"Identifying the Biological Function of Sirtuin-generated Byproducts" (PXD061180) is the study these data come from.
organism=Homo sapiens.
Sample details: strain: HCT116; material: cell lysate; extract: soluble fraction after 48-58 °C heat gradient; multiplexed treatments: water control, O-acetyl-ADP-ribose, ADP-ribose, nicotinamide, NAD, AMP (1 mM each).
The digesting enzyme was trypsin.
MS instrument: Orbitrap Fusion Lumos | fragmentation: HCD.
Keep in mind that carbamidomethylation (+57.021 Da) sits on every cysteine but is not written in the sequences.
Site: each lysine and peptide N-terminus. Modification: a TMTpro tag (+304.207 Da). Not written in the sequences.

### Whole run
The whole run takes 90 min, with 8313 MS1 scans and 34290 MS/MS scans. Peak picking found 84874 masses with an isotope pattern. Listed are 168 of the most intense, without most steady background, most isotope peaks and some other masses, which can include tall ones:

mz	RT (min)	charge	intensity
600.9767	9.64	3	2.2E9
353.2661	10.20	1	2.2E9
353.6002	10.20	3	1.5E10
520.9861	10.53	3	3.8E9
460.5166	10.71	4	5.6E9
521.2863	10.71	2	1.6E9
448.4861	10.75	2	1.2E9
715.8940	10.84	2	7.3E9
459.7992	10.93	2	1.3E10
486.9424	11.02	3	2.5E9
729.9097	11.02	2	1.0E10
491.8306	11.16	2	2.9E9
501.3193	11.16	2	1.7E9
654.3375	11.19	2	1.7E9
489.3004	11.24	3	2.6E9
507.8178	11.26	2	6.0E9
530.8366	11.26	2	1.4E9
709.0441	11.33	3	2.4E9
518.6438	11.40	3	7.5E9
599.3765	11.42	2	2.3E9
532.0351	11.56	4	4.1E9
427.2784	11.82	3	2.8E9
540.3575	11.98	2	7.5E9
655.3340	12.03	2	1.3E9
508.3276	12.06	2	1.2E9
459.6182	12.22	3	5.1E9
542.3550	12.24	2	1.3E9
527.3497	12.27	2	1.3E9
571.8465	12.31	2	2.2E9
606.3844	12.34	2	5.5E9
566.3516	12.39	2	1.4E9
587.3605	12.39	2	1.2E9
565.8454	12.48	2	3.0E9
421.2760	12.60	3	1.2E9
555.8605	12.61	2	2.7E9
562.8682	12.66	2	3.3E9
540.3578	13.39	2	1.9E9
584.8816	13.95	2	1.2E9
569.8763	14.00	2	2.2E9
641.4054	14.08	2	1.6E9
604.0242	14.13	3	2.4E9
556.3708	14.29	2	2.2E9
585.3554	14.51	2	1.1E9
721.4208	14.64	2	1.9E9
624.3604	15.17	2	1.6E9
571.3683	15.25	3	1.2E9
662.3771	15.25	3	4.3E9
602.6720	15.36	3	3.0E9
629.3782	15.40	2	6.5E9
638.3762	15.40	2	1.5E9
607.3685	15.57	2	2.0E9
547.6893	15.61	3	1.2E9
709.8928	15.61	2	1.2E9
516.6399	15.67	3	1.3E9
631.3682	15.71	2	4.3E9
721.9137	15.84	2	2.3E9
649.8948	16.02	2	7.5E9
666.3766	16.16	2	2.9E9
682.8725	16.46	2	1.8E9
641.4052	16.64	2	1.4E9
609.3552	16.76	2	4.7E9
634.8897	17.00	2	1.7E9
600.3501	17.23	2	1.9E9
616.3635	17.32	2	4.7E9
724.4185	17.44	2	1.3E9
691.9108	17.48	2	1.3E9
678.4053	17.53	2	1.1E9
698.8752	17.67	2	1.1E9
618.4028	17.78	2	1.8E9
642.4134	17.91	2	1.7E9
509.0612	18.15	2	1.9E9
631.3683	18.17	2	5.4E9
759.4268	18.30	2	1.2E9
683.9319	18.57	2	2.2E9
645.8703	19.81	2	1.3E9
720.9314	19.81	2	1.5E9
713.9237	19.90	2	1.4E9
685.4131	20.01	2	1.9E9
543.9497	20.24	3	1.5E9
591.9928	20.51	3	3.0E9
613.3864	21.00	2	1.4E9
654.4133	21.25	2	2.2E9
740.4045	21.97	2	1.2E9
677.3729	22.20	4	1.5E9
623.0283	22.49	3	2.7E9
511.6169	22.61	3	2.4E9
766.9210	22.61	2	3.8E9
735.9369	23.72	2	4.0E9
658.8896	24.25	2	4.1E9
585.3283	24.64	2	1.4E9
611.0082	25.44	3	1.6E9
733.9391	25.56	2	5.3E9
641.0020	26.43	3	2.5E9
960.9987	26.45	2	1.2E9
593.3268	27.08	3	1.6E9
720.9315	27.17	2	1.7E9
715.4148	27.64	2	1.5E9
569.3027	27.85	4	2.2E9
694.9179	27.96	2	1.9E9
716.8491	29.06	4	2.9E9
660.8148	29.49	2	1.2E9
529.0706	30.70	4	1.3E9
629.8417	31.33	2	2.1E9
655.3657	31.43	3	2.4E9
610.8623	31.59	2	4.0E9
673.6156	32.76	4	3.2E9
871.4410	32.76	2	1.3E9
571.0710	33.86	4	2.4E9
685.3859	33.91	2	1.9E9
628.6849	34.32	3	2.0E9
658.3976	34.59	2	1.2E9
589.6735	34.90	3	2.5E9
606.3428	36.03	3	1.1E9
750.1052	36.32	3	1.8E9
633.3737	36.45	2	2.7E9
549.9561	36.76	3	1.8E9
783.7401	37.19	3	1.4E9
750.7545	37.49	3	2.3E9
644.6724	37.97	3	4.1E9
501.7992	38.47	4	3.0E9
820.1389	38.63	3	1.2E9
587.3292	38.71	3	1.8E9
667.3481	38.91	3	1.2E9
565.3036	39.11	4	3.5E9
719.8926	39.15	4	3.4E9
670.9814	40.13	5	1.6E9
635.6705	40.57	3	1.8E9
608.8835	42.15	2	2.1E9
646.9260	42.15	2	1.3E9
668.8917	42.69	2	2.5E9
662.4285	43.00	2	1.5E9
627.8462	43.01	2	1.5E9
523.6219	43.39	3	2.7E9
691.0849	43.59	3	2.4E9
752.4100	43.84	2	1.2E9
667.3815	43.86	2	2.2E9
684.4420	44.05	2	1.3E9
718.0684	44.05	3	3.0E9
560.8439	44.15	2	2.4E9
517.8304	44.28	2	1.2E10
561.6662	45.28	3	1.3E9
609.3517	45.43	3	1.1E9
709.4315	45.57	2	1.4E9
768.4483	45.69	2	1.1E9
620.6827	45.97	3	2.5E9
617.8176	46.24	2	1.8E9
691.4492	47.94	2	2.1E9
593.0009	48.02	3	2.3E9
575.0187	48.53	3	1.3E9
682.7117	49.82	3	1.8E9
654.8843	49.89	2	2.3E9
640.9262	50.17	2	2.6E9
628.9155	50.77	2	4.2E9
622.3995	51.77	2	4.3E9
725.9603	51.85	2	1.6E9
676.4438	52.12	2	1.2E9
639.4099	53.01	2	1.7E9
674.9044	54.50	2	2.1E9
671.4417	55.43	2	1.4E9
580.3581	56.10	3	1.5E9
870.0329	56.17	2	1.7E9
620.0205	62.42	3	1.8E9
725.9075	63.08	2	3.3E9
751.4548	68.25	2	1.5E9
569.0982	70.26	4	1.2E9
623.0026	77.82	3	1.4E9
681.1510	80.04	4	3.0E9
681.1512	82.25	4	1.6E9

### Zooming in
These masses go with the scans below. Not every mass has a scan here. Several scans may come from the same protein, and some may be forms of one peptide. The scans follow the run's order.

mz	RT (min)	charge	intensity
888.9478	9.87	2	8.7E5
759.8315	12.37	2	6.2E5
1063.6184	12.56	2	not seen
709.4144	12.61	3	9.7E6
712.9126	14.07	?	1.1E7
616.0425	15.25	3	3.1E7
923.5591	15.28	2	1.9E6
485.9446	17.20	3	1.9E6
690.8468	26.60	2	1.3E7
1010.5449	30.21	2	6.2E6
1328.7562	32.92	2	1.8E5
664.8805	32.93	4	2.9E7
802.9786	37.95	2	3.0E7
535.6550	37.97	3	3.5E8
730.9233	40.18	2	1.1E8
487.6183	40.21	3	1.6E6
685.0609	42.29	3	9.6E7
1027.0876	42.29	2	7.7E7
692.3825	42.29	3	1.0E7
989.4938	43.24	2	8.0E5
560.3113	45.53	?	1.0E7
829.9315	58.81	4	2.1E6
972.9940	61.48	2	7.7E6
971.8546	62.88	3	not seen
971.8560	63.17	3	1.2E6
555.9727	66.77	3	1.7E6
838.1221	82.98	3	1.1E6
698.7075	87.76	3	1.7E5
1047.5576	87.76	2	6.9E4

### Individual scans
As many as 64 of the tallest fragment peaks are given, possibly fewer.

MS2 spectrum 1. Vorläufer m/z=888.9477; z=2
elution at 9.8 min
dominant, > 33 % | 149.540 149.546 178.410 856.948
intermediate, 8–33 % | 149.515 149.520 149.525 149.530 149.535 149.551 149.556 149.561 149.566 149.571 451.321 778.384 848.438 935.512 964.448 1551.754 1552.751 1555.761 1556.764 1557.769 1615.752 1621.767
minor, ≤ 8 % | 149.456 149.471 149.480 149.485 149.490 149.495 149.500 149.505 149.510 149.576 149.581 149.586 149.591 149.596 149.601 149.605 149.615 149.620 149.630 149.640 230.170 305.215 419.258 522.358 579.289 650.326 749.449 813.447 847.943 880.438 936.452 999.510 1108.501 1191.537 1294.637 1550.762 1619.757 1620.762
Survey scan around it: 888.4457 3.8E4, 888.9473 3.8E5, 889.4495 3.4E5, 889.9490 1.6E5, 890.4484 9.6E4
Identified fragments:
451.321,y1
522.358,y2
813.447,y5
999.510,y7
419.258,b1
579.289,b2
650.326,b3
778.384,b4
964.448,b6
1108.501,b8
749.449,y5-CH4SO
935.512,y7-CH4SO
1294.637,y10-CH4SO
1191.537,b9-CH4SO
936.452,a6
856.948,precursor-CH4SO^2
880.438,precursor-NH3^2
305.215,tag ion
Peptide call: NCAQGEGSM(+15.99)AK
Match probability: 90%

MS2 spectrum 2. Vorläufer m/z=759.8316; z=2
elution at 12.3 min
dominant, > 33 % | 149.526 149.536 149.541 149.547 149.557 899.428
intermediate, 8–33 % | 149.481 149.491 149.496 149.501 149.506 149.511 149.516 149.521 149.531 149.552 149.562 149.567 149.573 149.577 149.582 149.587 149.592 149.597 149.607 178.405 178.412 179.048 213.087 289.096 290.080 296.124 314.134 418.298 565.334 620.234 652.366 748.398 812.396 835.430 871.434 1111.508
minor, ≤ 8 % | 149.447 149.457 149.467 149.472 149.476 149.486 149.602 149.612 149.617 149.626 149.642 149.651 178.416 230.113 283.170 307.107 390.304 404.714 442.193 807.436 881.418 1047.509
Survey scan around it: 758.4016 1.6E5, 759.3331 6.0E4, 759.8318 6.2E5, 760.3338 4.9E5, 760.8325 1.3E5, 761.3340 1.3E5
Identified fragments:
179.048,y1
307.107,y2
620.234,y5
418.298,b1
565.334,b2
652.366,b3
812.396,b4
899.428,b5
1111.508,b7
289.096,y2-H2O
290.080,y2-NH3
748.398,b4-CH4SO
835.430,b5-CH4SO
881.418,b5-H2O
1047.509,b7-CH4SO
390.304,a1
871.434,a5
Peptide call: IM(+15.99)SCSPDTQC
Match probability: 99%

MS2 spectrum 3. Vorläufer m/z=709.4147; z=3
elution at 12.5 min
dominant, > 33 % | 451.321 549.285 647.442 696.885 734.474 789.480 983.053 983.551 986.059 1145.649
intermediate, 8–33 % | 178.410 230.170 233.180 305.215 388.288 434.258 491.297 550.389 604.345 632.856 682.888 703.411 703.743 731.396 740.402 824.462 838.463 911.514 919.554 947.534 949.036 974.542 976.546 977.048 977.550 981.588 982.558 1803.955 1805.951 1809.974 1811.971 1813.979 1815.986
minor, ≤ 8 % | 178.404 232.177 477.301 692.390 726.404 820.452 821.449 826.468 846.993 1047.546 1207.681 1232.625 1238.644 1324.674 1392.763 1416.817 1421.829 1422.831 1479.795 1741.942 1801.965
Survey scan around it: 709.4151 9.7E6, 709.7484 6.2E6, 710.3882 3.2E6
Identified fragments:
451.321,y1
550.389,y2
647.442,y3
734.474,y4
919.554,y6
1145.649,y8
789.480,y9^2
846.993,y10^2
434.258,b1
549.285,b2
981.588,b3
491.297,b3^2
1207.681,b5
604.345,b5^2
632.856,b6^2
1392.763,b7
696.885,b7^2
1479.795,b8
740.402,b8^2
838.463,b10^2
731.396,b8-H2O^2
703.411,precursor-H2O^3
703.743,precursor-NH3^3
305.215,tag ion
Peptide call: EDKPEGQSPVK
Match probability: 99%

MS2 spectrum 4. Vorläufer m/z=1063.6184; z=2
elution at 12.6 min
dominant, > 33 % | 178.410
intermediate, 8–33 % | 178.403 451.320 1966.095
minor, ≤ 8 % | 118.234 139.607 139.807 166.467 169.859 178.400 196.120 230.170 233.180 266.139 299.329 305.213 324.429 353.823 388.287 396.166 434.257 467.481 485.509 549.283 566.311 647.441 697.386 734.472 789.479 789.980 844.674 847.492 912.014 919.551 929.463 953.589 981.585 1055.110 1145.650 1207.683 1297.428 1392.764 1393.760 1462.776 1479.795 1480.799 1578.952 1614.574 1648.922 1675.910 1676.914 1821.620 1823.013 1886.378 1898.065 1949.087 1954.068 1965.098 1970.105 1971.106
The same neutral mass as scan 3, at another charge and at about the same time. Shared peaks include scan 3's b7, b8, y1, y3, y4, y6, y8 and y9^2.
Identified fragments:
451.320,y1
647.441,y3
734.472,y4
919.551,y6
1145.650,y8
789.479,y9^2
434.257,b1
549.283,b2
981.585,b3
1207.683,b5
1392.764,b7
1479.795,b8
1675.910,b10
1462.776,b8-NH3
953.589,a3
1055.110,precursor-NH3^2
305.213,tag ion
789.980,y9^2 iso1
1393.760,b7 iso1
1480.799,b8 iso1
1676.914,b10 iso1
Peptide call: EDKPEGQSPVK
Match probability: 99%

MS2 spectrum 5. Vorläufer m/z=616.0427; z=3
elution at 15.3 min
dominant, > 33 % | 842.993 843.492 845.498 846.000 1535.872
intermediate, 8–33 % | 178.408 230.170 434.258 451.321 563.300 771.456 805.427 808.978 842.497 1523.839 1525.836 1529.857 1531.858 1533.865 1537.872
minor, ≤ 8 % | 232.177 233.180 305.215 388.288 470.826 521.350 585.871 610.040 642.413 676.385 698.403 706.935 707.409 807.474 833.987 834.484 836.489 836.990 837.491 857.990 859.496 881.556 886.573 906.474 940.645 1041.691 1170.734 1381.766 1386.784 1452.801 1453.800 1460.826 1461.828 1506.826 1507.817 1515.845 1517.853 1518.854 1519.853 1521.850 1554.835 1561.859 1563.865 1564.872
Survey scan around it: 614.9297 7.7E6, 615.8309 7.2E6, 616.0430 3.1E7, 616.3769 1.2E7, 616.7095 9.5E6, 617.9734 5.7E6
Identified fragments:
451.321,y1
940.645,y3
470.826,y3^2
1041.691,y4
521.350,y4^2
1170.734,y5
585.871,y5^2
642.413,y6^2
706.935,y7^2
434.258,b1
563.300,b2
676.385,b3
805.427,b4
906.474,b5
698.403,b7^2
610.040,precursor-H2O^3
305.215,tag ion
Peptide call: EELETGKK
Match probability: 90%

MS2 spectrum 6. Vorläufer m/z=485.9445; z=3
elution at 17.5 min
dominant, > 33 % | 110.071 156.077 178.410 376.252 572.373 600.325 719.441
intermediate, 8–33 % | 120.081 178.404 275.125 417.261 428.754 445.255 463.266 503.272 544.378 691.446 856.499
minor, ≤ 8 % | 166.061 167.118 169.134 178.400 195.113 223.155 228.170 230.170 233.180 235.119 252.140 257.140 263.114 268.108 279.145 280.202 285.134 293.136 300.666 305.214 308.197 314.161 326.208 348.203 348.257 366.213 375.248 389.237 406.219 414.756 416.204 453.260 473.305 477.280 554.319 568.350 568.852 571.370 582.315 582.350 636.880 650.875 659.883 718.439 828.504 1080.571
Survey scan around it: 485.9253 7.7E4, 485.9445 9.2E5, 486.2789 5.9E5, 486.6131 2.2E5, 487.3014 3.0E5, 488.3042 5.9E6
Identified fragments:
156.077,y1
293.136,y2
406.219,y3
503.272,y4
252.140,y4^2
600.325,y5
300.666,y5^2
1080.571,y9
376.252,b1
473.305,b2
572.373,b3
719.441,b4
856.499,b5
428.754,b5^2
477.280,b6^2
582.350,b8^2
650.875,b9^2
275.125,y2-H2O
348.257,a1
544.378,a3
691.446,a4
828.504,a5
167.118,PP-CO internal
195.113,PP internal
235.119,HP internal
257.140,FH-CO internal
285.134,FH internal
308.197,PPI internal
348.203,PIH internal
445.255,HPPI internal
110.071,imm. H
120.081,imm. F
305.214,tag ion
Peptide call: APVFHPPIHH
Match probability: 99%

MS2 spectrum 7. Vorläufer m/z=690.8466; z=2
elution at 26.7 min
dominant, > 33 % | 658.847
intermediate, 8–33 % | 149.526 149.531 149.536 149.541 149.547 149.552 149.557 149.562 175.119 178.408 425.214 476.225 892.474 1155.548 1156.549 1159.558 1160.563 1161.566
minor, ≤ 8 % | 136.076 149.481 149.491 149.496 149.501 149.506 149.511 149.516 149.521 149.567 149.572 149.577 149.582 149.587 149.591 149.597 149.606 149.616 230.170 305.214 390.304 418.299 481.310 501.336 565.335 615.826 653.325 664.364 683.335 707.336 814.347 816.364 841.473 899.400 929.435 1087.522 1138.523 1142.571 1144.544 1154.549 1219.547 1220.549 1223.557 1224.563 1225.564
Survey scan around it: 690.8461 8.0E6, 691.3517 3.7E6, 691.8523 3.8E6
Identified fragments:
175.119,y1
425.214,y3
653.325,y5
929.435,y7
664.364,b3-CH4SO
892.474,b5-CH4SO
1142.571,b7-CH4SO
658.847,precursor-CH4SO^2
136.076,imm. Y
305.214,tag ion
Peptide call: M(+15.99)FEIDYSR
Match probability: 65%
Other candidates: something unlisted [35%]

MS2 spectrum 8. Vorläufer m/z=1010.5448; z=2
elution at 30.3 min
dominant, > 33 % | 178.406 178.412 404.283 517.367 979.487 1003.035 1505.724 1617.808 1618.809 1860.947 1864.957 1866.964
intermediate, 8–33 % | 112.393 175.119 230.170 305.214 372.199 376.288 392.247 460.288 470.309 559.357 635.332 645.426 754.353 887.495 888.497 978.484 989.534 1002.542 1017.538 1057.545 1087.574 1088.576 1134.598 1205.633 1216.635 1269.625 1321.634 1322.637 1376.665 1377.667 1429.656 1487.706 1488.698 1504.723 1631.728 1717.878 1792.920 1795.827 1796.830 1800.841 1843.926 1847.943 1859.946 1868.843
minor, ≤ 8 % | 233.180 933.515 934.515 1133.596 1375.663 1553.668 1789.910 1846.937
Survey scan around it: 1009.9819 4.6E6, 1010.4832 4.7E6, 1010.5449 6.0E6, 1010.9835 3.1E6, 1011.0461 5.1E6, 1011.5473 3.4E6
Identified fragments:
175.119,y1
460.288,y4
559.357,y5
887.495,y8
1087.574,y10
1375.663,y12
404.283,b1
517.367,b2
645.426,b3
933.515,b5
1133.596,b7
376.288,a1
305.214,tag ion
888.497,y8 iso1
934.515,b5 iso1
Peptide call: VIQCQAEAQEVTIAR
Match probability: 99%

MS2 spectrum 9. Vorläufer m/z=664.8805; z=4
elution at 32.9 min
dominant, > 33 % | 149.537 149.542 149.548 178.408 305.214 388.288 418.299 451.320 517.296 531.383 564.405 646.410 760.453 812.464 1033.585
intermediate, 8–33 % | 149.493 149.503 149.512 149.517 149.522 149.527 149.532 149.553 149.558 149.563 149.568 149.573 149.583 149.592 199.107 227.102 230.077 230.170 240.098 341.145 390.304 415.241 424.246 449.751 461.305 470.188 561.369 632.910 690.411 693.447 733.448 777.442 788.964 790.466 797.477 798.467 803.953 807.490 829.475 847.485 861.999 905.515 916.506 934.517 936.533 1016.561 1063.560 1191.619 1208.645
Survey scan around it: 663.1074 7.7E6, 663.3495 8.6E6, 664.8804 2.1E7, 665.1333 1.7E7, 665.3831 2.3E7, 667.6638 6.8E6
Identified fragments:
451.320,y1
564.405,y2
693.447,y3
807.490,y4
936.533,y5
1033.585,y6
517.296,y6^2
733.448,y7^2
797.477,y8^2
861.999,y9^2
905.515,y10^2
418.299,b1
531.383,b2
646.410,b3
760.453,b4
847.485,b5
934.517,b6
1063.560,b7
1191.619,b8
812.464,b9^2
790.466,y4-NH3
1016.561,y6-NH3
788.964,y8-NH3^2
829.475,b5-H2O
916.506,b6-H2O
803.953,b9-NH3^2
390.304,a1
199.107,PE-CO internal
227.102,PE internal
230.077,DN internal
341.145,PEN internal
470.188,PENE internal
561.369,QK internal
690.411,EQK internal
777.442,SEQK internal
305.214,tag ion
Peptide call: IIDNSSEQKPENELK
Match probability: 99%

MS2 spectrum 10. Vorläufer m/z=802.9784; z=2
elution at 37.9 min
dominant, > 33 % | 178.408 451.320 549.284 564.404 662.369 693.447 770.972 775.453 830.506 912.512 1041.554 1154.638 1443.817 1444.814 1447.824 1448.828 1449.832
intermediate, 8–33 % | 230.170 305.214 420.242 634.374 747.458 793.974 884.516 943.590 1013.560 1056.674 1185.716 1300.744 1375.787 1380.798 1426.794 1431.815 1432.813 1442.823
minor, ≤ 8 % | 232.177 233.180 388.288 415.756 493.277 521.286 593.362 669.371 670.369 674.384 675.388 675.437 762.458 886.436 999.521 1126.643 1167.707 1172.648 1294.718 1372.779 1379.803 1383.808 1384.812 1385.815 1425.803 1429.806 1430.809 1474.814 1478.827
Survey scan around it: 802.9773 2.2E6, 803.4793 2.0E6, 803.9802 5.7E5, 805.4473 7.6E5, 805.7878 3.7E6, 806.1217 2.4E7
Identified fragments:
451.320,y1
564.404,y2
693.447,y3
830.506,y4
415.756,y4^2
943.590,y5
1056.674,y6
1185.716,y7
593.362,y7^2
420.242,b1
549.284,b2
662.369,b3
775.453,b4
912.512,b5
1041.554,b6
521.286,b6^2
1154.638,b7
675.437,y3-H2O
1167.707,y7-H2O
634.374,a3
747.458,a4
884.516,a5
1013.560,a6
1126.643,a7
793.974,precursor-H2O^2
493.277,ELIH internal
305.214,tag ion
Peptide call: DELIHELK
Match probability: 99%

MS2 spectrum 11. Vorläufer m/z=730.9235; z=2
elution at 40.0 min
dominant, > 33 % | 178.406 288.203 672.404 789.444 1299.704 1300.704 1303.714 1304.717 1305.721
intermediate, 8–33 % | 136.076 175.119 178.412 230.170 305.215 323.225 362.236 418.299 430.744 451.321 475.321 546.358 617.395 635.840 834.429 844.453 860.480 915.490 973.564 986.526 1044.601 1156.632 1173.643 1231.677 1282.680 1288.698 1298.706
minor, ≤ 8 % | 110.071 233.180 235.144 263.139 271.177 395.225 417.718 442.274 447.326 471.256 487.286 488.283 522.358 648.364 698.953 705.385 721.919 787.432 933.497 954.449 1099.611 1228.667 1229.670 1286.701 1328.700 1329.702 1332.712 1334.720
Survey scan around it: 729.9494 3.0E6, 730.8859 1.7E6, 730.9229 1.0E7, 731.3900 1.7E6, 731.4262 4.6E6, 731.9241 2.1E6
Identified fragments:
175.119,y1
288.203,y2
488.283,y4
672.404,y6
787.432,y7
844.453,y8
915.490,y9
986.526,y10
1099.611,y11
362.236,b1
475.321,b2
546.358,b3
617.395,b4
789.444,b6
860.480,b7
973.564,b8
1044.601,b9
1173.643,b10
271.177,y2-NH3
471.256,y4-NH3
447.326,a2
721.919,precursor-H2O^2
305.215,tag ion
Peptide call: GLAAGDAIAEIR
Match probability: 99%

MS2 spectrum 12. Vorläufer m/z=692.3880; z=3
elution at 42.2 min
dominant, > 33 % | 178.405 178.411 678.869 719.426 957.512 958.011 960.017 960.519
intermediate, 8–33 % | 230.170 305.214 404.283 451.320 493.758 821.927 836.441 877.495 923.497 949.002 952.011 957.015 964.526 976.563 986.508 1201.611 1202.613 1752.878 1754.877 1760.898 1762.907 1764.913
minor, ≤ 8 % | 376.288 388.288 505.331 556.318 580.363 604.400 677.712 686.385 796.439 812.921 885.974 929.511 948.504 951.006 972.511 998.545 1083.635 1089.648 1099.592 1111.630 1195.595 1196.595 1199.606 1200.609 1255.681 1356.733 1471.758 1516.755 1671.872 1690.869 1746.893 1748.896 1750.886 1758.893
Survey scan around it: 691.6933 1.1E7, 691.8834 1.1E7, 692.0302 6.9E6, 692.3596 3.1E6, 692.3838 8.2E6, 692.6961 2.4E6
Identified fragments:
451.320,y1
580.363,y2
986.508,y6
493.758,y6^2
1099.592,y7
1255.681,y9
1356.733,y10
678.869,y10^2
1471.758,y11
1671.872,y13
836.441,y13^2
404.283,b1
505.331,b2
604.400,b3
719.426,b4
877.495,b6
976.563,b7
1089.648,b8
376.288,a1
686.385,precursor-H2O^3
305.214,tag ion
Peptide call: VTVDTGVIPASEEK and a sodium ion in place of a proton (+21.982 Da), position not fixed by the fragments
Match probability: 90%

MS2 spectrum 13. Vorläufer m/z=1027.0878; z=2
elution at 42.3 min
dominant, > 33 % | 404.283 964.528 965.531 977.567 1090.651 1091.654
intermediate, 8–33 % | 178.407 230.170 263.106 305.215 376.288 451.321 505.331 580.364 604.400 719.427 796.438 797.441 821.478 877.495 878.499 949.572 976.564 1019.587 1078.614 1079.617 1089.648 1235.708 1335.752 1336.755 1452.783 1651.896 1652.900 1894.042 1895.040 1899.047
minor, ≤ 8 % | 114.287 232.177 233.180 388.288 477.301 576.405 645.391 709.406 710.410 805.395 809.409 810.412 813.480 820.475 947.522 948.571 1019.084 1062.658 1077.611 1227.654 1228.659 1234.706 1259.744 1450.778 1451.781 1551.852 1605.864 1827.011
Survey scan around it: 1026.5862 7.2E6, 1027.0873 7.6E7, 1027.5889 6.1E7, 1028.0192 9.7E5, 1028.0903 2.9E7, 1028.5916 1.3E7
Against scan 12, the neutral mass is about 21.98 Da lighter. Shared peaks include that scan's b2, b3, b4, b6, b7, b8, y1 and y2. Moved by the same mass: scan 12's y6 to 964.528, y7 to 1077.611.
Identified fragments:
451.321,y1
580.364,y2
709.406,y3
796.438,y4
964.528,y6
1077.611,y7
404.283,b1
505.331,b2
604.400,b3
719.427,b4
820.475,b5
877.495,b6
976.564,b7
1089.648,b8
376.288,a1
576.405,a3
948.571,a7
305.215,tag ion
Peptide call: VTVDTGVIPASEEK
Match probability: 99%

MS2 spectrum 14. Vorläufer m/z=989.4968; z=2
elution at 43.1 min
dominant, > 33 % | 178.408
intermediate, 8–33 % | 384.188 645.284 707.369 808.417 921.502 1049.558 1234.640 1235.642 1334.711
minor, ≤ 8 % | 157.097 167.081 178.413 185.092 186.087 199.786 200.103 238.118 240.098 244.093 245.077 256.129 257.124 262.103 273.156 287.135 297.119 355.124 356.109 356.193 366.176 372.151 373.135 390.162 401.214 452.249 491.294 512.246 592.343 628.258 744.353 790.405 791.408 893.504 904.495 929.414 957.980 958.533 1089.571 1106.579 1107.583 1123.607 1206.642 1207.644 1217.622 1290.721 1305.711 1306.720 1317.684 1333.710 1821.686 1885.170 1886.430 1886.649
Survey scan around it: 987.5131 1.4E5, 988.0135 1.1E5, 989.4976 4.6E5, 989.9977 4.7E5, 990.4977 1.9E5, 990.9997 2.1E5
Identified fragments:
262.103,y2
390.162,y3
645.284,y6
744.353,y7
491.294,b1
592.343,b2
707.369,b3
808.417,b4
921.502,b5
1049.558,b6
1106.579,b7
1234.640,b8
1333.710,b9
244.093,y2-H2O
245.077,y2-NH3
372.151,y3-H2O
373.135,y3-NH3
628.258,y6-NH3
790.405,b4-H2O
1217.622,b8-NH3
893.504,a5
1206.642,a8
1305.711,a9
238.118,PSA-H2O internal
256.129,PSA internal
287.135,SAQ internal
384.188,PSAQ internal
512.246,PSAQQ internal
1107.583,b7 iso1
1207.644,a8 iso1
1235.642,b8 iso1
1306.720,a9 iso1
Peptide call: WTDTLQGQVPSAQQD
Match probability: 99%

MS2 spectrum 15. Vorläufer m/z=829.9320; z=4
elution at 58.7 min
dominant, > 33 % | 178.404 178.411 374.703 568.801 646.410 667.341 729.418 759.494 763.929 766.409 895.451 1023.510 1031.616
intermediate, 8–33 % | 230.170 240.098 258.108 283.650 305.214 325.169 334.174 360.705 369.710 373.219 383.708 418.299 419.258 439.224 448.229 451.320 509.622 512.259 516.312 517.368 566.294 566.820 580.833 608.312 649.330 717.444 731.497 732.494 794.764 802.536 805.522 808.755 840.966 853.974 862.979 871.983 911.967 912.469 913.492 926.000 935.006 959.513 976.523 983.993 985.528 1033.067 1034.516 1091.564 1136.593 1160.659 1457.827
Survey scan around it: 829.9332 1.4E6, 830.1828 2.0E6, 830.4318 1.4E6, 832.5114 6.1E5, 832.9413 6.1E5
Identified fragments:
373.219,y3
805.522,y4
1031.616,y6
516.312,y6^2
1160.659,y7
580.833,y7^2
1457.827,y10
729.418,y10^2
911.967,y13^2
608.312,y13^3
983.993,y15^2
1034.516,y16^2
419.258,b1
566.294,b2
667.341,b3
766.409,b4
895.451,b5
1023.510,b6
1136.593,b7
763.929,y11-H3PO4^2
862.979,y13-H3PO4^2
935.006,y15-H3PO4^2
985.528,y16-H3PO4^2
649.330,b3-H2O
959.513,b6-CH4SO
240.098,EQ-H2O internal
258.108,EQ internal
305.214,tag ion
912.469,y13^2 iso1
Peptide call: NM(+15.99)TVEQLLTGSPTS(+79.97)PTVEPEKPTR
Match probability: 98%

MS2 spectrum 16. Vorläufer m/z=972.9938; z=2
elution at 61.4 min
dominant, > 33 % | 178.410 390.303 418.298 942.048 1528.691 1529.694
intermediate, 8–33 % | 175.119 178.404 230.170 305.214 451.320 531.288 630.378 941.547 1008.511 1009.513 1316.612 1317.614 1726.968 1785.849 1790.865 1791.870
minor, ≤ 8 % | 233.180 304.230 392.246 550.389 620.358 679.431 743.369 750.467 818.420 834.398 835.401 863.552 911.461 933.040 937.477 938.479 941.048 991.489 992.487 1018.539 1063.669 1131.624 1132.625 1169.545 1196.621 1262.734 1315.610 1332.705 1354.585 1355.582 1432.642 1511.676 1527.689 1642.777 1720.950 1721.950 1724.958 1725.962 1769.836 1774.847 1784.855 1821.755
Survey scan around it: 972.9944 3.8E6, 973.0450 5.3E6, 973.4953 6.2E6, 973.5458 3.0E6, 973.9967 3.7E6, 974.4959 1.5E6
Identified fragments:
175.119,y1
531.288,y4
743.369,y6
911.461,y8
1008.511,y9
1315.610,y11
1527.689,y13
418.298,b1
630.378,b3
937.477,b5
991.489,y9-NH3
390.303,a1
305.214,tag ion
Peptide call: IPDFCPPAPDQIDR
Match probability: 99%

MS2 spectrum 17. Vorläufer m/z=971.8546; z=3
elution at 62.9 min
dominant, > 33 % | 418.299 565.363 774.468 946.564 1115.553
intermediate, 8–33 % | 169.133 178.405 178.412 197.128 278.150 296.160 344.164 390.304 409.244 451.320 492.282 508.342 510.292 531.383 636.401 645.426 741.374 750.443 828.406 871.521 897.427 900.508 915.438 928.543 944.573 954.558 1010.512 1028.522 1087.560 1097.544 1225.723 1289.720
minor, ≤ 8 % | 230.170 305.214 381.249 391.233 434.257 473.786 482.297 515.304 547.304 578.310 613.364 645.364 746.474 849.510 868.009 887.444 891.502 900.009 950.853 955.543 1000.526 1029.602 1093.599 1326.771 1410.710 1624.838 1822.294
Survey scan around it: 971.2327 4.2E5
Identified fragments:
451.320,y1
508.342,y2
565.363,y3
636.401,y4
750.443,y5
849.510,y6
946.564,y7
473.786,y7^2
1093.599,y8
547.304,y8^2
1289.720,y10
645.364,y10^2
900.009,y15^2
434.257,b1
578.310,b3
741.374,b4
828.406,b5
915.438,b6
1028.522,b7
1115.553,b8
1410.710,b11
1624.838,b13
1029.602,y8-CH4SO
515.304,y8-CH4SO^2
1225.723,y10-CH4SO
613.364,y10-CH4SO^2
1326.771,y11-CH4SO
868.009,y15-CH4SO^2
897.427,b6-H2O
1010.512,b7-H2O
1097.544,b8-H2O
887.444,a6
1000.526,a7
1087.560,a8
169.133,PV-CO internal
197.128,PV internal
278.150,PPT-H2O internal
296.160,PPT internal
344.164,PVM(+15.99) internal
409.244,PPTL internal
510.292,PPTLT internal
305.214,tag ion
Peptide call: EGSYSSLSPPTLTPVM(+15.99)PVNAGGK
Match probability: 99%

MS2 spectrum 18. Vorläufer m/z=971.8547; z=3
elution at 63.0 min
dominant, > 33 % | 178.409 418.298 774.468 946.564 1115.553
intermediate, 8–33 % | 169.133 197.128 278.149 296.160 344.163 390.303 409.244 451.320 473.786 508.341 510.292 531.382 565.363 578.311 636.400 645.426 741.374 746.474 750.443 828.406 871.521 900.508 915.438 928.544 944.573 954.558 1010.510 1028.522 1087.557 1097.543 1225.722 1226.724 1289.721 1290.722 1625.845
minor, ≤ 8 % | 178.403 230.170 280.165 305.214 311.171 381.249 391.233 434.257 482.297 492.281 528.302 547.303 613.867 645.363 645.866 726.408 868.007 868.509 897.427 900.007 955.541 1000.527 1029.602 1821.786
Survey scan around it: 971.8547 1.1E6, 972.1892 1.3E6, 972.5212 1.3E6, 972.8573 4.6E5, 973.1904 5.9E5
The same precursor as scan 17 and at about the same time. Shared peaks include scan 17's y4, y5, y7, y7^2, y8^2, y10, y10^2 and y15^2.
Identified fragments:
451.320,y1
508.341,y2
565.363,y3
636.400,y4
750.443,y5
946.564,y7
473.786,y7^2
547.303,y8^2
1289.721,y10
645.363,y10^2
900.007,y15^2
434.257,b1
578.311,b3
741.374,b4
828.406,b5
915.438,b6
1028.522,b7
1115.553,b8
1029.602,y8-CH4SO
1225.722,y10-CH4SO
868.007,y15-CH4SO^2
897.427,b6-H2O
1010.510,b7-H2O
1097.543,b8-H2O
1000.527,a7
1087.557,a8
278.149,PPT-H2O internal
296.160,PPT internal
311.171,PVN internal
344.163,PVM(+15.99) internal
409.244,PPTL internal
510.292,PPTLT internal
305.214,tag ion
645.866,y10^2 iso1
868.509,y15-CH4SO^2 iso1
900.508,y15^2 iso1
1226.724,y10-CH4SO iso1
1290.722,y10 iso1
Peptide call: EGSYSSLSPPTLTPVM(+15.99)PVNAGGK
Match probability: 99%

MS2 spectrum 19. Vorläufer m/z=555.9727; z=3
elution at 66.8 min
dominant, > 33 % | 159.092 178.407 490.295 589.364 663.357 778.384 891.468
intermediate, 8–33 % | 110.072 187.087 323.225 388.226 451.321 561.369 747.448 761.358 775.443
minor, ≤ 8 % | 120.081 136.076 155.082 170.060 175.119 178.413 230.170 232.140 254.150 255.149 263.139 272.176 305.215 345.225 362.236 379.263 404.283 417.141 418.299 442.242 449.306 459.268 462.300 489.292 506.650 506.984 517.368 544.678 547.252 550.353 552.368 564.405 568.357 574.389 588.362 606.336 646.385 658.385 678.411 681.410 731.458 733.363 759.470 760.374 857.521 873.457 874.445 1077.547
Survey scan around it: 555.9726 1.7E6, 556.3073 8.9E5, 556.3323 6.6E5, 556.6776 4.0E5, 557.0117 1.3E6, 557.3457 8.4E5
Identified fragments:
175.119,y1
232.140,y2
345.225,y3
459.268,y4
606.336,y5
663.357,y6
778.384,y7
891.468,y8
1077.547,y9
362.236,b1
490.295,b2
589.364,b3
775.443,b4
442.242,y4-NH3
761.358,y7-NH3
874.445,y8-NH3
462.300,a2
561.369,a3
747.448,a4
120.081,imm. F
159.092,imm. W
305.215,tag ion
Peptide call: GQVWIN(+0.98)GFNLGR
Match probability: 99%

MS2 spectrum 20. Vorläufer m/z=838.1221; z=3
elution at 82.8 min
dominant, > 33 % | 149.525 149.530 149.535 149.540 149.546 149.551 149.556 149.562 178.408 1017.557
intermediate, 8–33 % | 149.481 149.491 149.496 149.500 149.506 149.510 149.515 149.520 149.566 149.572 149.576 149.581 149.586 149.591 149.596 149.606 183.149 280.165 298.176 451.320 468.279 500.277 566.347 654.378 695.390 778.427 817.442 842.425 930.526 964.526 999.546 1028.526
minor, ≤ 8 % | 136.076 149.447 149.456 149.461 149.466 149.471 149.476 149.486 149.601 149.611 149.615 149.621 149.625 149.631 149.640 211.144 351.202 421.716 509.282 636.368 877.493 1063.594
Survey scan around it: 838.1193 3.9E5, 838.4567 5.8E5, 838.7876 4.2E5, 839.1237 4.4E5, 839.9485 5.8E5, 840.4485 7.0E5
Identified fragments:
451.320,y1
566.347,y2
695.390,y3
842.425,y4
421.716,y4^2
1028.526,y6
468.279,b1
654.378,b3
817.442,b4
930.526,b5
1017.557,b6
778.427,y4-CH4SO
877.493,y5-CH4SO
964.526,y6-CH4SO
1063.594,y7-CH4SO
636.368,b3-H2O
999.546,b6-H2O
280.165,ISP-H2O internal
298.176,ISP internal
136.076,imm. Y
Peptide call: YVSYISPLSAVSVM(+15.99)EDK
Match probability: 99%

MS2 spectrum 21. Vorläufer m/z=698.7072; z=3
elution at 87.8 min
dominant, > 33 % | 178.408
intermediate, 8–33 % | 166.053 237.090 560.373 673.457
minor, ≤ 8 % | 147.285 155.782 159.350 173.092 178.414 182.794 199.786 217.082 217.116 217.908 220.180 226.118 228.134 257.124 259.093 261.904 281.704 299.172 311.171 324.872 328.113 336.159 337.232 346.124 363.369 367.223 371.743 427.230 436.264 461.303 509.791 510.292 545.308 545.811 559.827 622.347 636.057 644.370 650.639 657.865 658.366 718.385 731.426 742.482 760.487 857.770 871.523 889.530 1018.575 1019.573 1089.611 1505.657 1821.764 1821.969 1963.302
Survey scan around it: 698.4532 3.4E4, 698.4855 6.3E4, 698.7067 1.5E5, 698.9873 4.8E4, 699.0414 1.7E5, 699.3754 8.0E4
Identified fragments:
166.053,y1
237.090,y2
336.159,y3
461.303,b2
560.373,b3
673.457,b4
760.487,b5
889.530,b6
1018.575,b7
1089.611,b8
173.092,y2-CH4SO
742.482,b5-H2O
871.523,b6-H2O
228.134,GAV internal
257.124,QGA internal
299.172,AVQ internal
328.113,SEE-H2O internal
346.124,SEE internal
Peptide call: GVVISEEAATAAVQGAVAM(+15.99)
Match probability: 99%

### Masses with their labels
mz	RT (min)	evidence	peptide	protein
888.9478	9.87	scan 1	NCAQGEGSM(+15.99)AK	UBE2O
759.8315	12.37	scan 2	IM(+15.99)SCSPDTQC	UBE2O
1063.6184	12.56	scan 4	EDKPEGQSPVK	UBE2O
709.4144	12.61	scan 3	EDKPEGQSPVK	UBE2O
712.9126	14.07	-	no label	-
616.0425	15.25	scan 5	EELETGKK	EIF5B
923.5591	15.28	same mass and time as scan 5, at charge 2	EELETGKK	EIF5B
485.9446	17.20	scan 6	APVFHPPIHH	JMJD1C
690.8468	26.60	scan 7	M(+15.99)FEIDYSR (uncertain)	GLB1, if the peptide is right
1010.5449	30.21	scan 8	VIQCQAEAQEVTIAR	BROX
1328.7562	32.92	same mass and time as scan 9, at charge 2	IIDNSSEQKPENELK	JMJD1C
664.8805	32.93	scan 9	IIDNSSEQKPENELK	JMJD1C
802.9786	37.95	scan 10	DELIHELK	EIF5B
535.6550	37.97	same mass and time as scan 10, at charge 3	DELIHELK	EIF5B
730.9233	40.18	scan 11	GLAAGDAIAEIR	DUSP23
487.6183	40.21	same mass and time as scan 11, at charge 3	GLAAGDAIAEIR	DUSP23
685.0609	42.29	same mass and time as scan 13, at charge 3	VTVDTGVIPASEEK	EIF5B
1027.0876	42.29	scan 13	VTVDTGVIPASEEK	EIF5B
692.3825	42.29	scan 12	VTVDTGVIPASEEK with a sodium ion in place of a proton (+21.982 Da) (unlocalised)	EIF5B
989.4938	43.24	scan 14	WTDTLQGQVPSAQQD	BROX
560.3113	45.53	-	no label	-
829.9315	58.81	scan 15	NM(+15.99)TVEQLLTGSPTS(+79.97)PTVEPEKPTR	UBE2O
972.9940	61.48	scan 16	IPDFCPPAPDQIDR	DUSP23
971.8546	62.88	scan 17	EGSYSSLSPPTLTPVM(+15.99)PVNAGGK	JMJD1C
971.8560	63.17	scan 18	EGSYSSLSPPTLTPVM(+15.99)PVNAGGK	JMJD1C
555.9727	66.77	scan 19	GQVWIN(+0.98)GFNLGR	GLB1 (or a close relative)
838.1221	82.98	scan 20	YVSYISPLSAVSVM(+15.99)EDK	JMJD1C
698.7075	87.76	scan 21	GVVISEEAATAAVQGAVAM(+15.99)	UBE2O
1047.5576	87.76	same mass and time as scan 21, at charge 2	GVVISEEAATAAVQGAVAM(+15.99)	UBE2O

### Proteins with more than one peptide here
- Scans 1, 2, 3, 4, 15 and 21: 5 peptides of (E3-independent) E2 ubiquitin-conjugating enzyme (UBE2O, Q9C0C9). These scans cover residues 374-384, 397-406, 773-791, 826-849 and 889-899 of its 1292 residues.
- Scans 5, 10, 12 and 13: 3 peptides of Eukaryotic translation initiation factor 5B (EIF5B, O60841). These scans cover residues 257-264, 285-298 and 961-968 of its 1220 residues.
- Scans 6, 9, 17, 18 and 20: 4 peptides of Probable JmjC domain-containing histone demethylation protein 2C (JMJD1C, Q15652). These scans cover residues 388-402, 596-612, 1206-1215 and 1221-1243 of its 2540 residues.
- Scans 8 and 14: 2 peptides of BRO1 domain-containing protein BROX (BROX, Q5VW32). These scans cover residues 92-106 and 184-198 of its 411 residues.
- Scans 11 and 16: 2 peptides of Dual specificity protein phosphatase 23 (DUSP23, Q9BVJ7). These scans cover residues 63-76 and 115-126 of its 150 residues.